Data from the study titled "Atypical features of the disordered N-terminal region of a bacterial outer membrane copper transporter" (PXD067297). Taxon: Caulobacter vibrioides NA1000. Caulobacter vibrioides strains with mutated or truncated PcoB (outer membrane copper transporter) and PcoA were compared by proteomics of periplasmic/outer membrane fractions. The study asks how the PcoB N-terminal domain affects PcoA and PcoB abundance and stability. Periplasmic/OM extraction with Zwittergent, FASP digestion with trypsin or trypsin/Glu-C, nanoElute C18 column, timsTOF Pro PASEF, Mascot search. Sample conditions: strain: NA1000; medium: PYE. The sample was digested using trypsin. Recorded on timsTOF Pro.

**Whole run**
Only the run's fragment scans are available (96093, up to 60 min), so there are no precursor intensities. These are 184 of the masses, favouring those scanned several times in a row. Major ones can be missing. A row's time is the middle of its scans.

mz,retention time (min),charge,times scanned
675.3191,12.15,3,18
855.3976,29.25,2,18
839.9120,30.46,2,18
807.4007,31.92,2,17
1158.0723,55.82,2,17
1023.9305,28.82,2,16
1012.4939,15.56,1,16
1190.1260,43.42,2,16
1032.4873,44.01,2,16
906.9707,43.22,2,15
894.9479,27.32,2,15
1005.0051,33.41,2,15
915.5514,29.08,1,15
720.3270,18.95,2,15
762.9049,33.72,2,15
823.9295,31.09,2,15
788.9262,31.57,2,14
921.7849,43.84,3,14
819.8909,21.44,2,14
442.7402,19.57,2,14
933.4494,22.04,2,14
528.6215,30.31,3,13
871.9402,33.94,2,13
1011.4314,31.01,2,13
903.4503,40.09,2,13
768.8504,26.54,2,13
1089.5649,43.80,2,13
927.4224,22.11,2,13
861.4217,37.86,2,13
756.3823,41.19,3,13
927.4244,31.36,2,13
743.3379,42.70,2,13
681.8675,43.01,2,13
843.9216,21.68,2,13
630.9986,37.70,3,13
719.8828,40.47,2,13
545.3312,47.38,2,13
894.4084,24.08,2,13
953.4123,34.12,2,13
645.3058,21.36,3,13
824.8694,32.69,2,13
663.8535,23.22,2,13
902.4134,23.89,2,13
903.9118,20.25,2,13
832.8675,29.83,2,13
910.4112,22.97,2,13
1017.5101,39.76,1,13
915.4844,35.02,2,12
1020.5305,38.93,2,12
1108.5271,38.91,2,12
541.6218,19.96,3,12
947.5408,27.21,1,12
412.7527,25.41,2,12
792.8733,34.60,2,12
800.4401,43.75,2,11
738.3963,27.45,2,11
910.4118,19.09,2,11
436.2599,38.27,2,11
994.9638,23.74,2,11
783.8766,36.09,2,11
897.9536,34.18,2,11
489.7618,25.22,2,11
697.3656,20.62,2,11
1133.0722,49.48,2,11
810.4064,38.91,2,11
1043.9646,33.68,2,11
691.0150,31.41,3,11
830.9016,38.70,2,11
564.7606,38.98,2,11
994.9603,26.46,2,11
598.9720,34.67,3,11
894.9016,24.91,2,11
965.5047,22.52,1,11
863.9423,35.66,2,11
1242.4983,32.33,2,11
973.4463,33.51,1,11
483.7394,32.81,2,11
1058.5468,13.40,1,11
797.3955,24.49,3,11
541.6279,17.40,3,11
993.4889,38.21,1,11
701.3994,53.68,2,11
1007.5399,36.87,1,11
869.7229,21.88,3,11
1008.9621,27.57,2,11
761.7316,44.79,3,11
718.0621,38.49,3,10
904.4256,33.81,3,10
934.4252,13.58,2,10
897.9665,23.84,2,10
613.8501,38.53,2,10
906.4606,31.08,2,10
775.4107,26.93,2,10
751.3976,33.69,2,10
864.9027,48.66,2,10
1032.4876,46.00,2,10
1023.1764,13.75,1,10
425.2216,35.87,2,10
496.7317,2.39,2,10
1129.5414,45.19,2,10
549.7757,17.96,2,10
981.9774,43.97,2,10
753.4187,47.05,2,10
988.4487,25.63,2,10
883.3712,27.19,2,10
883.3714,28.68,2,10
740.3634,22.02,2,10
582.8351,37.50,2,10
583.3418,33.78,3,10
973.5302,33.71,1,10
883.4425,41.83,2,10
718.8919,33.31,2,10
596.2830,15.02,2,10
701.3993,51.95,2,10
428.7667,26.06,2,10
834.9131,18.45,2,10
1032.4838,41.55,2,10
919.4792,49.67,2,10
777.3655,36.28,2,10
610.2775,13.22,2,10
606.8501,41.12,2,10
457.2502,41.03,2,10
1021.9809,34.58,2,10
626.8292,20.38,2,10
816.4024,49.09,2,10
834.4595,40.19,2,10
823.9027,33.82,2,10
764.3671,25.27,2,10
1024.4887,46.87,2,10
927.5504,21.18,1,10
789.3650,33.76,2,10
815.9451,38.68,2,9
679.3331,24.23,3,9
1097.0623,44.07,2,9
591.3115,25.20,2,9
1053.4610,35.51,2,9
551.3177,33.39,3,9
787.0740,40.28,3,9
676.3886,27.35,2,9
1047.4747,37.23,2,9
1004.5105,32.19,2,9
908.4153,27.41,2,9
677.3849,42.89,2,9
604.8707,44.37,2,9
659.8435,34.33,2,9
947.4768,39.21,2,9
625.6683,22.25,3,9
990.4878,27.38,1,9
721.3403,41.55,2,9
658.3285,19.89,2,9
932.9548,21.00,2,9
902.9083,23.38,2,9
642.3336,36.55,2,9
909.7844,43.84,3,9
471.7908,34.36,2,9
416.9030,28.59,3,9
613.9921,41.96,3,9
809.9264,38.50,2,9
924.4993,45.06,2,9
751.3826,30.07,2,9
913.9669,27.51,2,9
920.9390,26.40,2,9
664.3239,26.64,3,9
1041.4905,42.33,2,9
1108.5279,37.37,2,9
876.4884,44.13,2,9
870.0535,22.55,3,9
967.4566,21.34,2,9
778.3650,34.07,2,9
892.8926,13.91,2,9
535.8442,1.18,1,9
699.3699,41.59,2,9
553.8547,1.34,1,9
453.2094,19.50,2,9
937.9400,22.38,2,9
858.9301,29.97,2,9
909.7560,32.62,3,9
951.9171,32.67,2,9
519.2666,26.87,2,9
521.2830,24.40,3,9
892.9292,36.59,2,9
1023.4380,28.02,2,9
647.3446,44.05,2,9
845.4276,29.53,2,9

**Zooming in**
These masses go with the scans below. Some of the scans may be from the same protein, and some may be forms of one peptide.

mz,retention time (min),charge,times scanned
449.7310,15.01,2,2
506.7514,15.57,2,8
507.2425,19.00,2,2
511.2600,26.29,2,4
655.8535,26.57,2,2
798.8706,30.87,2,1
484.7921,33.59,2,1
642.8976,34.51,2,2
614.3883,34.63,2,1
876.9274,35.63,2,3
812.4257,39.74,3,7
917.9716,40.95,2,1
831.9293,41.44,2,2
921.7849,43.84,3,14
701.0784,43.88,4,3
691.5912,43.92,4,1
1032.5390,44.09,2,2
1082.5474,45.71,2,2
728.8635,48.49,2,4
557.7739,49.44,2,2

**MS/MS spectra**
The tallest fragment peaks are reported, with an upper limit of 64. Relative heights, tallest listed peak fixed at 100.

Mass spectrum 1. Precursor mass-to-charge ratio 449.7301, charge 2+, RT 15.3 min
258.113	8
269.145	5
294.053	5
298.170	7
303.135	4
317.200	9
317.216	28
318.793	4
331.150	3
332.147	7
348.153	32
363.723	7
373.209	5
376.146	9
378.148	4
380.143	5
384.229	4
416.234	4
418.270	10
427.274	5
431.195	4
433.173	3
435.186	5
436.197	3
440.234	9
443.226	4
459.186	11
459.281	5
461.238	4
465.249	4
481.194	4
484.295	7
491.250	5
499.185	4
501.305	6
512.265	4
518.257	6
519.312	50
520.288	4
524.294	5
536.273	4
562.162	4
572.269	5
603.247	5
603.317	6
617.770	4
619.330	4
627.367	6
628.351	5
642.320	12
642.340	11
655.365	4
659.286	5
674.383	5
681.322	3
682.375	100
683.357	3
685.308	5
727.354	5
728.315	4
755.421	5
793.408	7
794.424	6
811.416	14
Sequences that fit: {"SEYTTIGK": 0.99}
Source protein: TonB-dependent outer membrane receptor ChvT (chvT, A0A0H3CCA6)
Peak identities: 317.22 y3, 418.27 y4, 519.31 y5, 682.38 y6, 811.42 y7, 380.14 b3, 481.19 b4, 501.31 y5-18, 793.41 y7-18, 373.21 internal-TTIG

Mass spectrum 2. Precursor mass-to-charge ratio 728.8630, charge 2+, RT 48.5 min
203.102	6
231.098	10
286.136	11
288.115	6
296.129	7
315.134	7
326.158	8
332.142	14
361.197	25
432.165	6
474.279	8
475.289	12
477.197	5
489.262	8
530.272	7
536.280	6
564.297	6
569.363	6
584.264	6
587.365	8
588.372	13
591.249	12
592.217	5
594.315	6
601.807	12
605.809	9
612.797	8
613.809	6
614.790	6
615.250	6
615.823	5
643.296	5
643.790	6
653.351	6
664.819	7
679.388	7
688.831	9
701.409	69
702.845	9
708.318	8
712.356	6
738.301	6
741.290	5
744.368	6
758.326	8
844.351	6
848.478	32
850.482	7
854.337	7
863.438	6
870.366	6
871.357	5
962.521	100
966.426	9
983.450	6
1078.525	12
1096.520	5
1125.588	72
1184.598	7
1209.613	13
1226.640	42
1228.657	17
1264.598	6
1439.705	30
Sequences that fit: {"TETYNFNLLWR": 0.99}
Source protein: TonB-dependent outer membrane receptor ChvT (chvT, A0A0H3CCA6)
Peak identities: 361.20 y2, 474.28 y3, 587.37 y4, 701.41 y5, 848.48 y6, 962.52 y7, 1125.59 y8, 1226.64 y9, 613.81 y9^2+, 231.10 b2, 332.14 b3, 870.37 b7, 983.45 b8, 1096.52 b9, 1209.61 y9-17, 477.20 b4-18, 591.25 b5-18, 592.22 b5-17, 738.30 b6-18, 966.43 b8-17, 1078.53 b9-18, 1264.60 b10-18, 203.10 a2

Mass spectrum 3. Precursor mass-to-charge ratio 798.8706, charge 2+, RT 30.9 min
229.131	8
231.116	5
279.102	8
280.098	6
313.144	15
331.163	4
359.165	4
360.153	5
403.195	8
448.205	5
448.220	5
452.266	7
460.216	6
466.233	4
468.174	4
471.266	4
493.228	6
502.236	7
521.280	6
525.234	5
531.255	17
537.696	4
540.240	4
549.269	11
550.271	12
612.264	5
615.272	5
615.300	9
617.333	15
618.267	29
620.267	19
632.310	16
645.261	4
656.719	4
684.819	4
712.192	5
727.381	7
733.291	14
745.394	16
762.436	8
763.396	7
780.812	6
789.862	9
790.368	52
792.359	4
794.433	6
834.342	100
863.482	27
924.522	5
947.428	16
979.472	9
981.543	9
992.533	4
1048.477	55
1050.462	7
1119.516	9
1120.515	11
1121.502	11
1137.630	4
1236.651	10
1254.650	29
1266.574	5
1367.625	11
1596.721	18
Sequences that fit: {"TQTFATITDPC(+57.02)DAR": 0.99}
Source protein: TonB-dependent outer membrane receptor ChvT (chvT, A0A0H3CCA6)
Peak identities: 618.27 y5, 733.29 y6, 834.34 y7, 947.43 y8, 1048.48 y9, 1119.52 y10, 1266.57 y11, 1367.63 y12, 331.16 b3, 549.27 b5, 763.40 b7, 979.47 b9, 229.13 y2-17, 313.14 b3-18, 460.22 b4-18, 531.26 b5-18, 632.31 b6-18, 745.39 b7-18, 789.86 precursor-18^2+, 790.37 precursor-17^2+, 448.22 internal-QTFA, 1120.52 y10 M+1

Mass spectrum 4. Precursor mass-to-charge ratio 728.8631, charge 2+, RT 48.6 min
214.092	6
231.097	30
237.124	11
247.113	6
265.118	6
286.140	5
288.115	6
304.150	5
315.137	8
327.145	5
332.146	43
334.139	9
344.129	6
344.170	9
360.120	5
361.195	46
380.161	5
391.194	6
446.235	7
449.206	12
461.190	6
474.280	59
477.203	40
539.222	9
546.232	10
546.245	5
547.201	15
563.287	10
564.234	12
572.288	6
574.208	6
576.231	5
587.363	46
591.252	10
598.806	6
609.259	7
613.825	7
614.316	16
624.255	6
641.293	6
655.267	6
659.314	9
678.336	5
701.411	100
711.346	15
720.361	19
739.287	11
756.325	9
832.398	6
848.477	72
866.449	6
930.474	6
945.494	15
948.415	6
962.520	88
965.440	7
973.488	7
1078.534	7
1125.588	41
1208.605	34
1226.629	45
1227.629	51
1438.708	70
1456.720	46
The same precursor as scan 2 and at about the same time. Recurring here: that scan's y2, y3, y4, y5, y6, y7, y8 and y9.
Sequences that fit: {"TETYNFNLLWR": 0.99}
Source protein: TonB-dependent outer membrane receptor ChvT (chvT, A0A0H3CCA6)
Peak identities: 361.20 y2, 474.28 y3, 587.36 y4, 701.41 y5, 848.48 y6, 962.52 y7, 1125.59 y8, 563.29 y8^2+, 1226.63 y9, 613.83 y9^2+, 678.34 y10^2+, 231.10 b2, 332.15 b3, 609.26 b5, 756.33 b6, 344.17 y2-17, 945.49 y7-17, 1208.61 y9-18, 477.20 b4-18, 591.25 b5-18, 739.29 b6-17, 965.44 b8-18, 1078.53 b9-18, 304.15 a3, 720.36 precursor-17^2+, 1456.72 precursor, 237.12 internal-TY-28, 265.12 internal-TY, 539.22 internal-YNFN, 1227.63 y9 M+1

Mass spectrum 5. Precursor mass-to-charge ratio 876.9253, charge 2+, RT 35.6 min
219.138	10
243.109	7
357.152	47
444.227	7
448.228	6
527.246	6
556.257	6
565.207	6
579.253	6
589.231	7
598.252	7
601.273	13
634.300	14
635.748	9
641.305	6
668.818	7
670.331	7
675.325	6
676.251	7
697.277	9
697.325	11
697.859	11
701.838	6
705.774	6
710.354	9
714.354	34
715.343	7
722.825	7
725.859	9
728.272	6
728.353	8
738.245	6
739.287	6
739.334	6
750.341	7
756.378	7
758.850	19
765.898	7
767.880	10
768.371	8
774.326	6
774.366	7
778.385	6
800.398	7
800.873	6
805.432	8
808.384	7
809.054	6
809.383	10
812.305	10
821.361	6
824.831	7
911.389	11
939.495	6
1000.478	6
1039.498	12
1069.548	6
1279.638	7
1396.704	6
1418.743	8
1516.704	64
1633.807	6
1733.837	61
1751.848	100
Sequences that fit: {"NAGNPFLKPEESYSVT": 0.99}
Source protein: TonB-dependent outer membrane receptor ChvT (chvT, A0A0H3CCA6)
Peak identities: 219.14 y2, 556.26 y5, 911.39 y8, 1039.50 y9, 1396.70 y12, 243.11 b3, 357.15 b4, 601.27 b6, 714.35 b7, 939.50 b9, 1633.81 b15, 697.33 b7-17, 634.30 b12-17^2+, 715.34 b13-18^2+, 1516.70 b14-18, 758.85 b14-18^2+, 808.38 b15-18^2+

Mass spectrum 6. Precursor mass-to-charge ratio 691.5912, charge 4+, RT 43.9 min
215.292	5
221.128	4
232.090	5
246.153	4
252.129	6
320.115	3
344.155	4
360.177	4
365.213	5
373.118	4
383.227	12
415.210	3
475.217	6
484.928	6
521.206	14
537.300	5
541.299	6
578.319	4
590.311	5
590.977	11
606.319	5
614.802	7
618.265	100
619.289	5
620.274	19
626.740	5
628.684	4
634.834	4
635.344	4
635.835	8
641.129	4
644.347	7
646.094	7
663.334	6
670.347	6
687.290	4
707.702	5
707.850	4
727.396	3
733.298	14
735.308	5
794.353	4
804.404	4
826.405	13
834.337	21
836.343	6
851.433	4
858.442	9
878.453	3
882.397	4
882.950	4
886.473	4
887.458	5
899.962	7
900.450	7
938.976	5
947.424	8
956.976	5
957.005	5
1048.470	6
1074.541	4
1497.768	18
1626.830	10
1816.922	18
Relative to scan 3, the neutral mass is about 1166.61 Da heavier. Shared peaks include that scan's y5, y6, y7, y8 and y9. Shifted by that mass: that scan's b3 to 1497.77 (b14 here).
Sequences that fit: {"APTLGETFRPPTQTFATITDPC(+57.02)DAR": 0.90}
Source protein: TonB-dependent outer membrane receptor ChvT (chvT, A0A0H3CCA6)
Peak identities: 246.15 y2, 521.21 y4, 618.27 y5, 733.30 y6, 834.34 y7, 947.42 y8, 1048.47 y9, 383.23 b4, 670.35 b7, 634.83 b12^2+, 1497.77 b14, 858.44 b16^2+, 1816.92 b17, 344.16 y3-17, 365.21 b4-18, 1626.83 b15-18, 899.96 b17-18^2+, 900.45 b17-17^2+, 373.12 internal-DPC(+57.02)

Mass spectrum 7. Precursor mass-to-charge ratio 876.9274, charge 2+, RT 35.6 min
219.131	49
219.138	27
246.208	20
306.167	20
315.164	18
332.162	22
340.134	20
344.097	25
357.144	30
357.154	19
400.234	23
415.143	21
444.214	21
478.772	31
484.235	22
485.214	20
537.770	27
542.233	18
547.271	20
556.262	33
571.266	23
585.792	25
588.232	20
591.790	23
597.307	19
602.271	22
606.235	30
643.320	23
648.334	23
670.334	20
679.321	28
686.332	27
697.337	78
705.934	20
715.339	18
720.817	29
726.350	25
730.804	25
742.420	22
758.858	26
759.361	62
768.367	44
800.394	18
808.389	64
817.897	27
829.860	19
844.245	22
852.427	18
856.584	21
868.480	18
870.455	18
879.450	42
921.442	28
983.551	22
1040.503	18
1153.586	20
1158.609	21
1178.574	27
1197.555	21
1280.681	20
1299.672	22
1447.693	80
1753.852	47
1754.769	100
Sequences that fit: unassigned

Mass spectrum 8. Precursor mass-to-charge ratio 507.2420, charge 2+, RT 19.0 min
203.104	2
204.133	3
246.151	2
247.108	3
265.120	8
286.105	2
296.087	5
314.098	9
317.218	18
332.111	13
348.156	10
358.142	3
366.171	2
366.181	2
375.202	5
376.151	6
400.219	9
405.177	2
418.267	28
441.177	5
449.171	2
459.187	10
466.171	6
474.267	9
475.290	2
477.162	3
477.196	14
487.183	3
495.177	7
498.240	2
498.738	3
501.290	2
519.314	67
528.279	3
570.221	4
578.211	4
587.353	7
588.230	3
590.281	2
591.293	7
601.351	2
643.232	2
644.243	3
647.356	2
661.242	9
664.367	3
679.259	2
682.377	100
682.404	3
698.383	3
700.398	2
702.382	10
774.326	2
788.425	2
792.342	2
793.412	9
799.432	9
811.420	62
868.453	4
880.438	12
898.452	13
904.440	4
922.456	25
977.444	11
Relative to scan 1, the neutral mass is about 115.02 Da heavier. Recurring here: that scan's y3, y4, y5, y6 and y7. Shifted by that mass: that scan's b3 to 495.18 (b4 here).
Sequences that fit: {"N(+0.98)SEYTTIGK": 0.99}
Source protein: TonB-dependent outer membrane receptor ChvT (chvT, A0A0H3CCA6)
Peak identities: 204.13 y2, 317.22 y3, 418.27 y4, 519.31 y5, 682.38 y6, 811.42 y7, 898.45 y8, 332.11 b3, 495.18 b4, 664.37 y6-18, 793.41 y7-18, 880.44 y8-18, 314.10 b3-18, 477.16 b4-18, 578.21 b5-18, 679.26 b6-18, 792.34 b7-18, 498.24 precursor-18^2+, 498.74 precursor-17^2+, 203.10 internal-TT, 247.11 internal-YT-18, 265.12 internal-YT

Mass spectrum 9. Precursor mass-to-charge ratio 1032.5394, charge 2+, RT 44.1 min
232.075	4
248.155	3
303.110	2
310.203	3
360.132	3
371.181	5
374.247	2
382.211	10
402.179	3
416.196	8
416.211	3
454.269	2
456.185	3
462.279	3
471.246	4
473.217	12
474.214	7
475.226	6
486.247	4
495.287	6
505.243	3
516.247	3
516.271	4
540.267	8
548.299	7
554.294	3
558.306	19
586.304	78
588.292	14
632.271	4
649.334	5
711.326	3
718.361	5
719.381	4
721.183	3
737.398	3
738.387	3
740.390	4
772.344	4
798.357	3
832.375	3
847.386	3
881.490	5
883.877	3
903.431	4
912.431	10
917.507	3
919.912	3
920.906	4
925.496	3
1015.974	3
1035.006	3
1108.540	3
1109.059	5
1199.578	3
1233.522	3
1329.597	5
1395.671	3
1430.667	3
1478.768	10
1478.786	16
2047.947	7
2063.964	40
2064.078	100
Sequences that fit: {"C(+57.02)AALGIPAGTNIIYTSSVAGK": 0.80}
Source protein: TonB-dependent outer membrane receptor ChvT (chvT, A0A0H3CCA6), if the peptide is right
Peak identities: 548.30 y6, 925.50 y9, 1478.79 y15, 881.49 y18^2+, 232.08 b2, 303.11 b3, 416.20 b4, 473.22 b5, 586.30 b6, 558.31 a6, 2064.08 precursor, 554.29 internal-PAGTNI

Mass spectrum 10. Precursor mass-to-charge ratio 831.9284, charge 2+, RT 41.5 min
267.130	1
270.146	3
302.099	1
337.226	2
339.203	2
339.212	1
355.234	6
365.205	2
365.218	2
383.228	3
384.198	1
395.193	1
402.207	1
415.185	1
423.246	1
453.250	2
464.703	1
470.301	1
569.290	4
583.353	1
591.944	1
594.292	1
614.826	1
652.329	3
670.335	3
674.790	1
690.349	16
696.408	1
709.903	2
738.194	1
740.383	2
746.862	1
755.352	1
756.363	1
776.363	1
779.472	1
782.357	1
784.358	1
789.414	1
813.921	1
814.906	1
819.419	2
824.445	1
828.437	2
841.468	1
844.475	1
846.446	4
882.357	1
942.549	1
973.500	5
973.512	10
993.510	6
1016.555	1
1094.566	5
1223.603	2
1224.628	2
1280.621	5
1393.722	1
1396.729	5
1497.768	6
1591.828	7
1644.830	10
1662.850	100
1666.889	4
Relative to scan 6, the neutral mass is about 1100.49 Da lighter. Shared peaks include scan 6's b4, b7 and b14.
Sequences that fit: {"APTLGETFRPPTQTF": 0.99}
Source protein: TonB-dependent outer membrane receptor ChvT (chvT, A0A0H3CCA6)
Peak identities: 267.13 y2, 395.19 y3, 690.35 y6, 846.45 y7, 993.51 y8, 1094.57 y9, 1223.60 y10, 1280.62 y11, 1393.72 y12, 1591.83 y14, 270.15 b3, 383.23 b4, 569.29 b6, 670.34 b7, 973.51 b9, 1396.73 b13, 1497.77 b14, 828.44 y7-18, 365.22 b4-18, 652.33 b7-18, 740.38 b14-18^2+, 355.23 a4, 1662.85 precursor

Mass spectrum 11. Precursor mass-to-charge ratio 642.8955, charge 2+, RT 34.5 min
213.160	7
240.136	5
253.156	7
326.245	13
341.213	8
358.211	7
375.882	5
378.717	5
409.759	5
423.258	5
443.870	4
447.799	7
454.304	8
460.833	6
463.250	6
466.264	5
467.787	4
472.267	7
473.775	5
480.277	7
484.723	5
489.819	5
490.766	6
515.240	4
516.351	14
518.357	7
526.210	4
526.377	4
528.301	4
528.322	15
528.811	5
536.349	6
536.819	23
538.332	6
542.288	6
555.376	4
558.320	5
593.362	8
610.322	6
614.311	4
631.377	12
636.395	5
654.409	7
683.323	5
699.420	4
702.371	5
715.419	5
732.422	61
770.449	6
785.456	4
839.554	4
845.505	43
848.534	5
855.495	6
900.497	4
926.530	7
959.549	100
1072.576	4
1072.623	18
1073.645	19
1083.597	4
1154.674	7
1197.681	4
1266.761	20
Sequences that fit: {"VLINLTDAK(+57.02)IK": 0.65, "VLINLTDAKIK(+57.02)": 0.05}
Source protein: TonB-dependent outer membrane receptor ChvT (chvT, A0A0H3CCA6), if the peptide is right
Peak identities (first sequence): 516.35 y4, 631.38 y5, 732.42 y6, 845.51 y7, 423.26 y7^2+, 959.55 y8, 480.28 y8^2+, 1072.62 y9, 536.82 y9^2+, 593.36 y10^2+, 213.16 b2, 326.25 b3, 654.41 b6, 528.30 y9-17^2+, 536.35 b5-17, 454.30 internal-LINL

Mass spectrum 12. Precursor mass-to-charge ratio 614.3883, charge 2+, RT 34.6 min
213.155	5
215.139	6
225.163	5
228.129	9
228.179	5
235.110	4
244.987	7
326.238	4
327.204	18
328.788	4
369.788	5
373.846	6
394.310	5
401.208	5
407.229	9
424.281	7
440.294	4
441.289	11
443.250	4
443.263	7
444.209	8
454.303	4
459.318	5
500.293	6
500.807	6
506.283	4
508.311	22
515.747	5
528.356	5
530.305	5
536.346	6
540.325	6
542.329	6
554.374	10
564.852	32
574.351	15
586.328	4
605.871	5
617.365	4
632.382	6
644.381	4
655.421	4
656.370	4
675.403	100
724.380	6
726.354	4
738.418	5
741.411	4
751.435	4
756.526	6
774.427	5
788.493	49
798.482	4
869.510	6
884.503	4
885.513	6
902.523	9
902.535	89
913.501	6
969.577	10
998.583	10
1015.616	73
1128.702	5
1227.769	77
Sequences that fit: {"VLINLTDAKIK": 0.99}
Source protein: TonB-dependent outer membrane receptor ChvT (chvT, A0A0H3CCA6)
Peak identities: 574.35 y5, 675.40 y6, 788.49 y7, 902.54 y8, 1015.62 y9, 508.31 y9^2+, 1128.70 y10, 564.85 y10^2+, 326.24 b3, 440.29 b4, 884.50 y8-18, 885.51 y8-17, 443.25 y8-17^2+, 998.58 y9-17, 536.35 b5-17, 751.44 b7-18, 605.87 precursor-17^2+, 1227.77 precursor, 215.14 internal-LT, 444.21 internal-NLTD, 454.30 internal-LINL

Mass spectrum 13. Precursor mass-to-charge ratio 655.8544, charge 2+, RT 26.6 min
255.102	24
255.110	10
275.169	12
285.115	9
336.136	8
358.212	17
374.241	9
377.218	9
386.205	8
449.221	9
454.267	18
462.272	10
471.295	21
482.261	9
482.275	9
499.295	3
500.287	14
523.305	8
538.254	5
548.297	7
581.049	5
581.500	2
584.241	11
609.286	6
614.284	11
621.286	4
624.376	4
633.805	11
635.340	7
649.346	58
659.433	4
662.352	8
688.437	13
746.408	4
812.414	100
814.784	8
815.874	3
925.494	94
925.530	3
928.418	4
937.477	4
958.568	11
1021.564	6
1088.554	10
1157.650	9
Sequences that fit: {"GTNIIYTSSVAGK": 0.99}
Source protein: TonB-dependent outer membrane receptor ChvT (chvT, A0A0H3CCA6)
Peak identities: 275.17 y3, 374.24 y4, 548.30 y6, 649.35 y7, 812.41 y8, 925.49 y9, 386.21 b4, 499.30 b5, 662.35 b6, 937.48 b9, 1021.56 y10-17, 255.11 b3-18, 482.26 b5-17, 471.30 a5

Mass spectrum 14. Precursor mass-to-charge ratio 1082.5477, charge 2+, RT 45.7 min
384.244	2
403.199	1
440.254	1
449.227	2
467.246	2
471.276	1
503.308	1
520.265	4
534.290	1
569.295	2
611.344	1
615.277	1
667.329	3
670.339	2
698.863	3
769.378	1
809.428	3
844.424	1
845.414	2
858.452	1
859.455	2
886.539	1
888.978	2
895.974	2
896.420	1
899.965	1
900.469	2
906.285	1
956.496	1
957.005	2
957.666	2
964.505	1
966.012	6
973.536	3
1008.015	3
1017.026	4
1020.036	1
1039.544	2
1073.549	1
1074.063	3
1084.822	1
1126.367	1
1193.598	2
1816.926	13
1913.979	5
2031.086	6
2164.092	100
Against scan 10, the neutral mass is about 501.24 Da heavier. Recurring here: that scan's b6 and b7. Shifted by that mass: scan 10's y3 to 896.42 (y8 here).
Sequences that fit: {"APTLGETFRPPTQTFATITD": 0.99}
Source protein: TonB-dependent outer membrane receptor ChvT (chvT, A0A0H3CCA6)
Peak identities: 449.23 y4, 520.27 y5, 667.33 y6, 896.42 y8, 440.25 b5, 569.30 b6, 670.34 b7, 698.86 b13^2+, 858.45 b16^2+, 1816.93 b17, 2031.09 b19, 956.50 b9-17, 899.97 b17-18^2+, 900.47 b17-17^2+, 957.01 b18-17^2+, 1073.55 precursor-18^2+, 2164.09 precursor

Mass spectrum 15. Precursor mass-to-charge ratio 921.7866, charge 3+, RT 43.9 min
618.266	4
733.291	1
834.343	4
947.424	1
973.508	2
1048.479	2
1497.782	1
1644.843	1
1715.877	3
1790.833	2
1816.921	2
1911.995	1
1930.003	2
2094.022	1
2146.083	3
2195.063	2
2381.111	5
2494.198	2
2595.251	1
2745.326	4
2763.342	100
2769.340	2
Same neutral mass as scan 6, at another charge and at about the same time. The peaks in common include that scan's b14, b17, y5, y6, y7, y8 and y9.
Sequences that fit: {"APTLGETFRPPTQTFATITDPC(+57.02)DAR": 0.99}
Source protein: TonB-dependent outer membrane receptor ChvT (chvT, A0A0H3CCA6)
Peak identities: 618.27 y5, 733.29 y6, 834.34 y7, 947.42 y8, 1048.48 y9, 1790.83 y16, 2094.02 y18, 2195.06 y19, 2381.11 y21, 2494.20 y22, 2595.25 y23, 973.51 b9, 1497.78 b14, 1644.84 b15, 1715.88 b16, 1816.92 b17, 1930.00 b18, 2146.08 b20, 1912.00 b18-18, 2763.34 precursor

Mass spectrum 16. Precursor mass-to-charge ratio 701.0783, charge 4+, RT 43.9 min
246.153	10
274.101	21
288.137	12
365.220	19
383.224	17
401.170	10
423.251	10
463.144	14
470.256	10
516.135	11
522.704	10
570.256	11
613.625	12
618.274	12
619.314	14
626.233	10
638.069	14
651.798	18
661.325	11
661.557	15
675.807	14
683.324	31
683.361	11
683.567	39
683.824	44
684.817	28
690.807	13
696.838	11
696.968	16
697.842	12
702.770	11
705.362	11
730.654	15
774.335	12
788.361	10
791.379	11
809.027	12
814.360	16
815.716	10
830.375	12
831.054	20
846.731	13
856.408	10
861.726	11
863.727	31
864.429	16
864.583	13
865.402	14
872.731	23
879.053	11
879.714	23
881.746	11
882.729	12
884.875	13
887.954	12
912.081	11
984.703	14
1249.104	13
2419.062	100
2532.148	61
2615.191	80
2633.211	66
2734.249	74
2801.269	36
Sequences that fit: none found

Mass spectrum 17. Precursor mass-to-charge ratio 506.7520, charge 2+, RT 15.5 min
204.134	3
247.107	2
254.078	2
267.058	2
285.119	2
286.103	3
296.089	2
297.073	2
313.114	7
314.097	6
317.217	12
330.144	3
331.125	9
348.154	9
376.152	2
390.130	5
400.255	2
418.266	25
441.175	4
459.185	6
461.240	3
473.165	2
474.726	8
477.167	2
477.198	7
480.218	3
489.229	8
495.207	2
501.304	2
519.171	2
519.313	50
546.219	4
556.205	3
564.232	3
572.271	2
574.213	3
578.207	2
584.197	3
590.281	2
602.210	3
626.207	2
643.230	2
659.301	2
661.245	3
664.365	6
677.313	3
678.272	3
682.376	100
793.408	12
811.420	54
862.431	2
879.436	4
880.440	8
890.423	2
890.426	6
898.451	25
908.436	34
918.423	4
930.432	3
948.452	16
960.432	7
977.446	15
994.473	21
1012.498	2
Against scan 8, this peptide measures about 0.98 Da lighter. Recurring here: scan 8's y2, y3, y4, y5, y6, y7 and y8. Moved by the same mass: that scan's b3 to 331.13.
Sequences that fit: {"NSEYTTIGK": 0.99}
Source protein: TonB-dependent outer membrane receptor ChvT (chvT, A0A0H3CCA6)
Peak identities: 204.13 y2, 317.22 y3, 418.27 y4, 519.31 y5, 682.38 y6, 811.42 y7, 898.45 y8, 331.13 b3, 400.26 y4-18, 501.30 y5-18, 664.37 y6-18, 793.41 y7-18, 880.44 y8-18, 313.11 b3-18, 314.10 b3-17, 477.17 b4-17, 578.21 b5-17, 678.27 b6-18, 1012.50 precursor, 495.21 internal-EYTT

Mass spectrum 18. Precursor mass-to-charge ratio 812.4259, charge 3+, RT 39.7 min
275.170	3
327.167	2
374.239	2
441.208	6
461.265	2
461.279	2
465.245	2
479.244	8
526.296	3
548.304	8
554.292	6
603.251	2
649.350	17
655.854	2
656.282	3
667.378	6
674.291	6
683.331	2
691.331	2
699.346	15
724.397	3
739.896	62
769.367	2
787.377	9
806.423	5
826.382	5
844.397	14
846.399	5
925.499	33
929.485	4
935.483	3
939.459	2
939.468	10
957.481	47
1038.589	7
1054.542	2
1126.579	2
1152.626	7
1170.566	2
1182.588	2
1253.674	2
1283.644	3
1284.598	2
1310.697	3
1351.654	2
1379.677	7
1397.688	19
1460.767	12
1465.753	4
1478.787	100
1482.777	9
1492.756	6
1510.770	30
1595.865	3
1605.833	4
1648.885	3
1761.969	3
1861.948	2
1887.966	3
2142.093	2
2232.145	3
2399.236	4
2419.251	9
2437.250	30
Compared with scan 13, the neutral mass is about 1124.56 Da heavier. Recurring here: scan 13's y3, y4, y6, y7 and y9. Moved by the same mass: scan 13's b4 to 1510.77 (b15 here).
Sequences that fit: {"EKNC(+57.02)AALGIPAGTNIIYTSSVAGK": 0.99}
Source protein: TonB-dependent outer membrane receptor ChvT (chvT, A0A0H3CCA6)
Peak identities: 275.17 y3, 374.24 y4, 548.30 y6, 649.35 y7, 925.50 y9, 1038.59 y10, 1152.63 y11, 1253.67 y12, 1310.70 y13, 655.85 y13^2+, 1478.79 y15, 739.90 y15^2+, 1648.89 y17, 1761.97 y18, 603.25 b5, 674.29 b6, 787.38 b7, 844.40 b8, 957.48 b9, 479.24 b9^2+, 1054.54 b10, 1182.59 b12, 1283.64 b13, 1397.69 b14, 699.35 b14^2+, 1510.77 b15, 1887.97 b18, 2232.15 b22, 1460.77 y15-18, 656.28 b6-18, 769.37 b7-18, 826.38 b8-18, 939.47 b9-18, 1379.68 b14-18, 1492.76 b15-18, 1605.83 b16-18, 935.48 b18-18^2+, 929.49 a9, 1482.78 a15, 806.42 precursor-18^3+, 327.17 internal-PAGT, 441.21 internal-PAGTN, 554.29 internal-PAGTNI

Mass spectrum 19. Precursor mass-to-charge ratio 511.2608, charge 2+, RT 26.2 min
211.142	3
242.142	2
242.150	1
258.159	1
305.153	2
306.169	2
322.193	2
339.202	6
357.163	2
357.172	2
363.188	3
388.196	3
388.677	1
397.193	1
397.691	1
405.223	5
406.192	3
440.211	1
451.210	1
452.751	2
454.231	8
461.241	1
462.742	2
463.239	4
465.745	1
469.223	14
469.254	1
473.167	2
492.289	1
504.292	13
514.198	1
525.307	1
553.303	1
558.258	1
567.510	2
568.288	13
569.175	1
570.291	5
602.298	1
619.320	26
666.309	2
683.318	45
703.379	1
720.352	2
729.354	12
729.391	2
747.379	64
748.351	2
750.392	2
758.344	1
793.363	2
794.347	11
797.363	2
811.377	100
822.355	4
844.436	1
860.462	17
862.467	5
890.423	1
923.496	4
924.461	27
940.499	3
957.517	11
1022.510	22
Sequences that fit: {"PIQDVM(+15.99)FR": 0.99}
Source protein: TonB-dependent outer membrane receptor ChvT (chvT, A0A0H3CCA6)
Peak identities: 322.19 y2, 469.22 y3, 568.29 y4, 683.32 y5, 811.38 y6, 406.19 y6^2+, 924.46 y7, 462.74 y7^2+, 211.14 b2, 339.20 b3, 454.23 b4, 553.30 b5, 405.22 y3-64, 451.21 y3-18, 504.29 y4-64, 619.32 y5-64, 747.38 y6-64, 793.36 y6-18, 794.35 y6-17, 397.19 y6-18^2+, 860.46 y7-64, 525.31 a5, 242.15 internal-IQ, 397.69 y6-18^2+ M+1

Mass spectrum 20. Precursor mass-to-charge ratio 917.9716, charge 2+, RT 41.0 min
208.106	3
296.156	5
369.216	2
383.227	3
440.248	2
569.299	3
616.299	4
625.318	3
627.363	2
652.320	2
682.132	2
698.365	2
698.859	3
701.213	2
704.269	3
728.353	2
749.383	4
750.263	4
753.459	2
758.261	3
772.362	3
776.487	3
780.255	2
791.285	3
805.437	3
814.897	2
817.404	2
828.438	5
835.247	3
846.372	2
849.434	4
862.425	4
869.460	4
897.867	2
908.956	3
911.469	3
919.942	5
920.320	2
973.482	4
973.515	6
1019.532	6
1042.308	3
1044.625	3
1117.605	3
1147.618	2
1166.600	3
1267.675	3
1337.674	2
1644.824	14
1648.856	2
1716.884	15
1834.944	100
Sequences that fit: {"APTLGETFRPPTQTFAT": 0.99}
Source protein: TonB-dependent outer membrane receptor ChvT (chvT, A0A0H3CCA6)
Peak identities: 862.43 y8, 383.23 b4, 440.25 b5, 817.40 b8, 698.86 b13^2+, 749.38 b14^2+, 1644.82 b15, 652.32 b7-18, 849.43 b16-18^2+, 908.96 precursor-18^2+, 296.16 internal-PPT

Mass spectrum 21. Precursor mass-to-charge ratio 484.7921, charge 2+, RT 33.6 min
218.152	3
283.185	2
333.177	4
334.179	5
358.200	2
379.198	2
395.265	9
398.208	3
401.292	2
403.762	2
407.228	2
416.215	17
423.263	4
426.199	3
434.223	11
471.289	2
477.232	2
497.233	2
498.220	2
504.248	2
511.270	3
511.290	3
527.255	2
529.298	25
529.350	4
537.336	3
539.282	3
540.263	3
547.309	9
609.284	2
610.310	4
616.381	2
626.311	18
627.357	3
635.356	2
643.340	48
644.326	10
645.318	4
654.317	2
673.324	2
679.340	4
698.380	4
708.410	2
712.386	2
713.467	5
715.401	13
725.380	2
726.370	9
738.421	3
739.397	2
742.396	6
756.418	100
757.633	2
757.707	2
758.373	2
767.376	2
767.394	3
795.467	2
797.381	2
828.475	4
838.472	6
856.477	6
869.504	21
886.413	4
Sequences that fit: not identified

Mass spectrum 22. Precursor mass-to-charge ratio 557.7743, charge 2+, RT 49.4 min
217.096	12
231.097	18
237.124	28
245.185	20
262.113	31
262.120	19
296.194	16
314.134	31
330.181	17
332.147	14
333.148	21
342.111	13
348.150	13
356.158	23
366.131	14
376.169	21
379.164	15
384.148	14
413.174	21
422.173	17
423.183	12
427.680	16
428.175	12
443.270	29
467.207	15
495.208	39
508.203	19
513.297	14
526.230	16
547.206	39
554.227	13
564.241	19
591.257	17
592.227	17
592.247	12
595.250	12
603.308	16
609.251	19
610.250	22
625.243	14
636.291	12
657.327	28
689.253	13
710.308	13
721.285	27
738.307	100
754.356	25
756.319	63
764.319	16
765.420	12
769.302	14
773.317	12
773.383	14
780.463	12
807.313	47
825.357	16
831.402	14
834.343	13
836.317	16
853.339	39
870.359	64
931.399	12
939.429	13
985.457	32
Compared with scan 2, this peptide measures about 342.18 Da lighter. Recurring here: scan 2's b2, b3 and b7. Moved by the same mass: scan 2's y4 to 245.19 (y2 here).
Sequences that fit: {"TETYNFNLL": 0.98}
Source protein: TonB-dependent outer membrane receptor ChvT (chvT, A0A0H3CCA6)
Peak identities: 245.19 y2, 231.10 b2, 332.15 b3, 495.21 b4, 609.25 b5, 756.32 b6, 870.36 b7, 603.31 y5-17, 314.13 b3-18, 592.23 b5-17, 738.31 b6-18, 853.34 b7-17, 379.16 internal-TYN, 508.20 internal-ETYN, 526.23 internal-TYNF

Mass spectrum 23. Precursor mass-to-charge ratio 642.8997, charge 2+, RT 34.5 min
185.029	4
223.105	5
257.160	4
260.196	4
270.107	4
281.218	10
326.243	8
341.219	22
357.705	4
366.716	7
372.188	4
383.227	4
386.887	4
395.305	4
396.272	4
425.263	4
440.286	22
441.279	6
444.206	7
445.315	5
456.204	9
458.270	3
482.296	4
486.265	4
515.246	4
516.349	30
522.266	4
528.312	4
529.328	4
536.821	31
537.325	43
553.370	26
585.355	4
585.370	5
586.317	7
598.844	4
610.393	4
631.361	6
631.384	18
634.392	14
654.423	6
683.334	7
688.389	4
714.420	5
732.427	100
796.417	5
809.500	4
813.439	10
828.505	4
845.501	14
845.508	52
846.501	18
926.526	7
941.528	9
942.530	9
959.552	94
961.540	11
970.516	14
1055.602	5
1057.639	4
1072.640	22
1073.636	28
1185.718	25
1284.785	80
Compared with scan 12, the neutral mass is about 57.02 Da heavier. The peaks in common include that scan's b3 and b4. Shifted by that mass: that scan's y5 to 631.38, y6 to 732.43, y7 to 845.51, y8 to 959.55, y9 to 1072.64.
Sequences that fit: {"VLINLTDAK(+57.02)IK": 0.90}
Source protein: TonB-dependent outer membrane receptor ChvT (chvT, A0A0H3CCA6)
Peak identities: 260.20 y2, 445.32 y3, 516.35 y4, 631.38 y5, 732.43 y6, 366.72 y6^2+, 845.51 y7, 959.55 y8, 1072.64 y9, 536.82 y9^2+, 1185.72 y10, 326.24 b3, 440.29 b4, 553.37 b5, 654.42 b6, 714.42 y6-18, 942.53 y8-17, 1055.60 y9-17, 528.31 y9-17^2+, 1284.79 precursor, 257.16 internal-AK(+57.02), 341.22 internal-LIN, 372.19 internal-DAK(+57.02), 444.21 internal-NLTD, 1073.64 y9 M+1

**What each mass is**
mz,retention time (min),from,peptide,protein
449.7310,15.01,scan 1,SEYTTIGK,chvT
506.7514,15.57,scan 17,NSEYTTIGK,chvT
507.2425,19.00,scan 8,N(+0.98)SEYTTIGK,chvT
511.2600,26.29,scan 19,PIQDVM(+15.99)FR,chvT
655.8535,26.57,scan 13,GTNIIYTSSVAGK,chvT
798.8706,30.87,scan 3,TQTFATITDPC(+57.02)DAR,chvT
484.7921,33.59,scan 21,not assigned,-
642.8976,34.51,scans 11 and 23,VLINLTDAK(+57.02)IK,chvT
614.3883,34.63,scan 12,VLINLTDAKIK,chvT
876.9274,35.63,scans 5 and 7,NAGNPFLKPEESYSVT,chvT
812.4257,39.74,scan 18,EKNC(+57.02)AALGIPAGTNIIYTSSVAGK,chvT
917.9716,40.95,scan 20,APTLGETFRPPTQTFAT,chvT
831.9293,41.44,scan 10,APTLGETFRPPTQTF,chvT
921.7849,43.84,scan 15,APTLGETFRPPTQTFATITDPC(+57.02)DAR,chvT
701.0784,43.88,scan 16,not assigned,-
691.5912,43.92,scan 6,APTLGETFRPPTQTFATITDPC(+57.02)DAR,chvT
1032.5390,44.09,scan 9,C(+57.02)AALGIPAGTNIIYTSSVAGK (uncertain),"chvT, if the peptide is right"
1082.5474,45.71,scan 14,APTLGETFRPPTQTFATITD,chvT
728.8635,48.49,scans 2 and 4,TETYNFNLLWR,chvT
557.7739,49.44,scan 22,TETYNFNLL,chvT

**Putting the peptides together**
- Scans 1, 2, 3, 4, 5, 6, 8, 10, 12, 13, 14, 15, 17, 18, 19, 20, 22 and 23: 14 peptides of TonB-dependent outer membrane receptor ChvT (chvT, A0A0H3CCA6). These scans cover residues 721-748, 757-792 and 796-835 of its 1093 residues. Scans 9 and 11 may belong here too.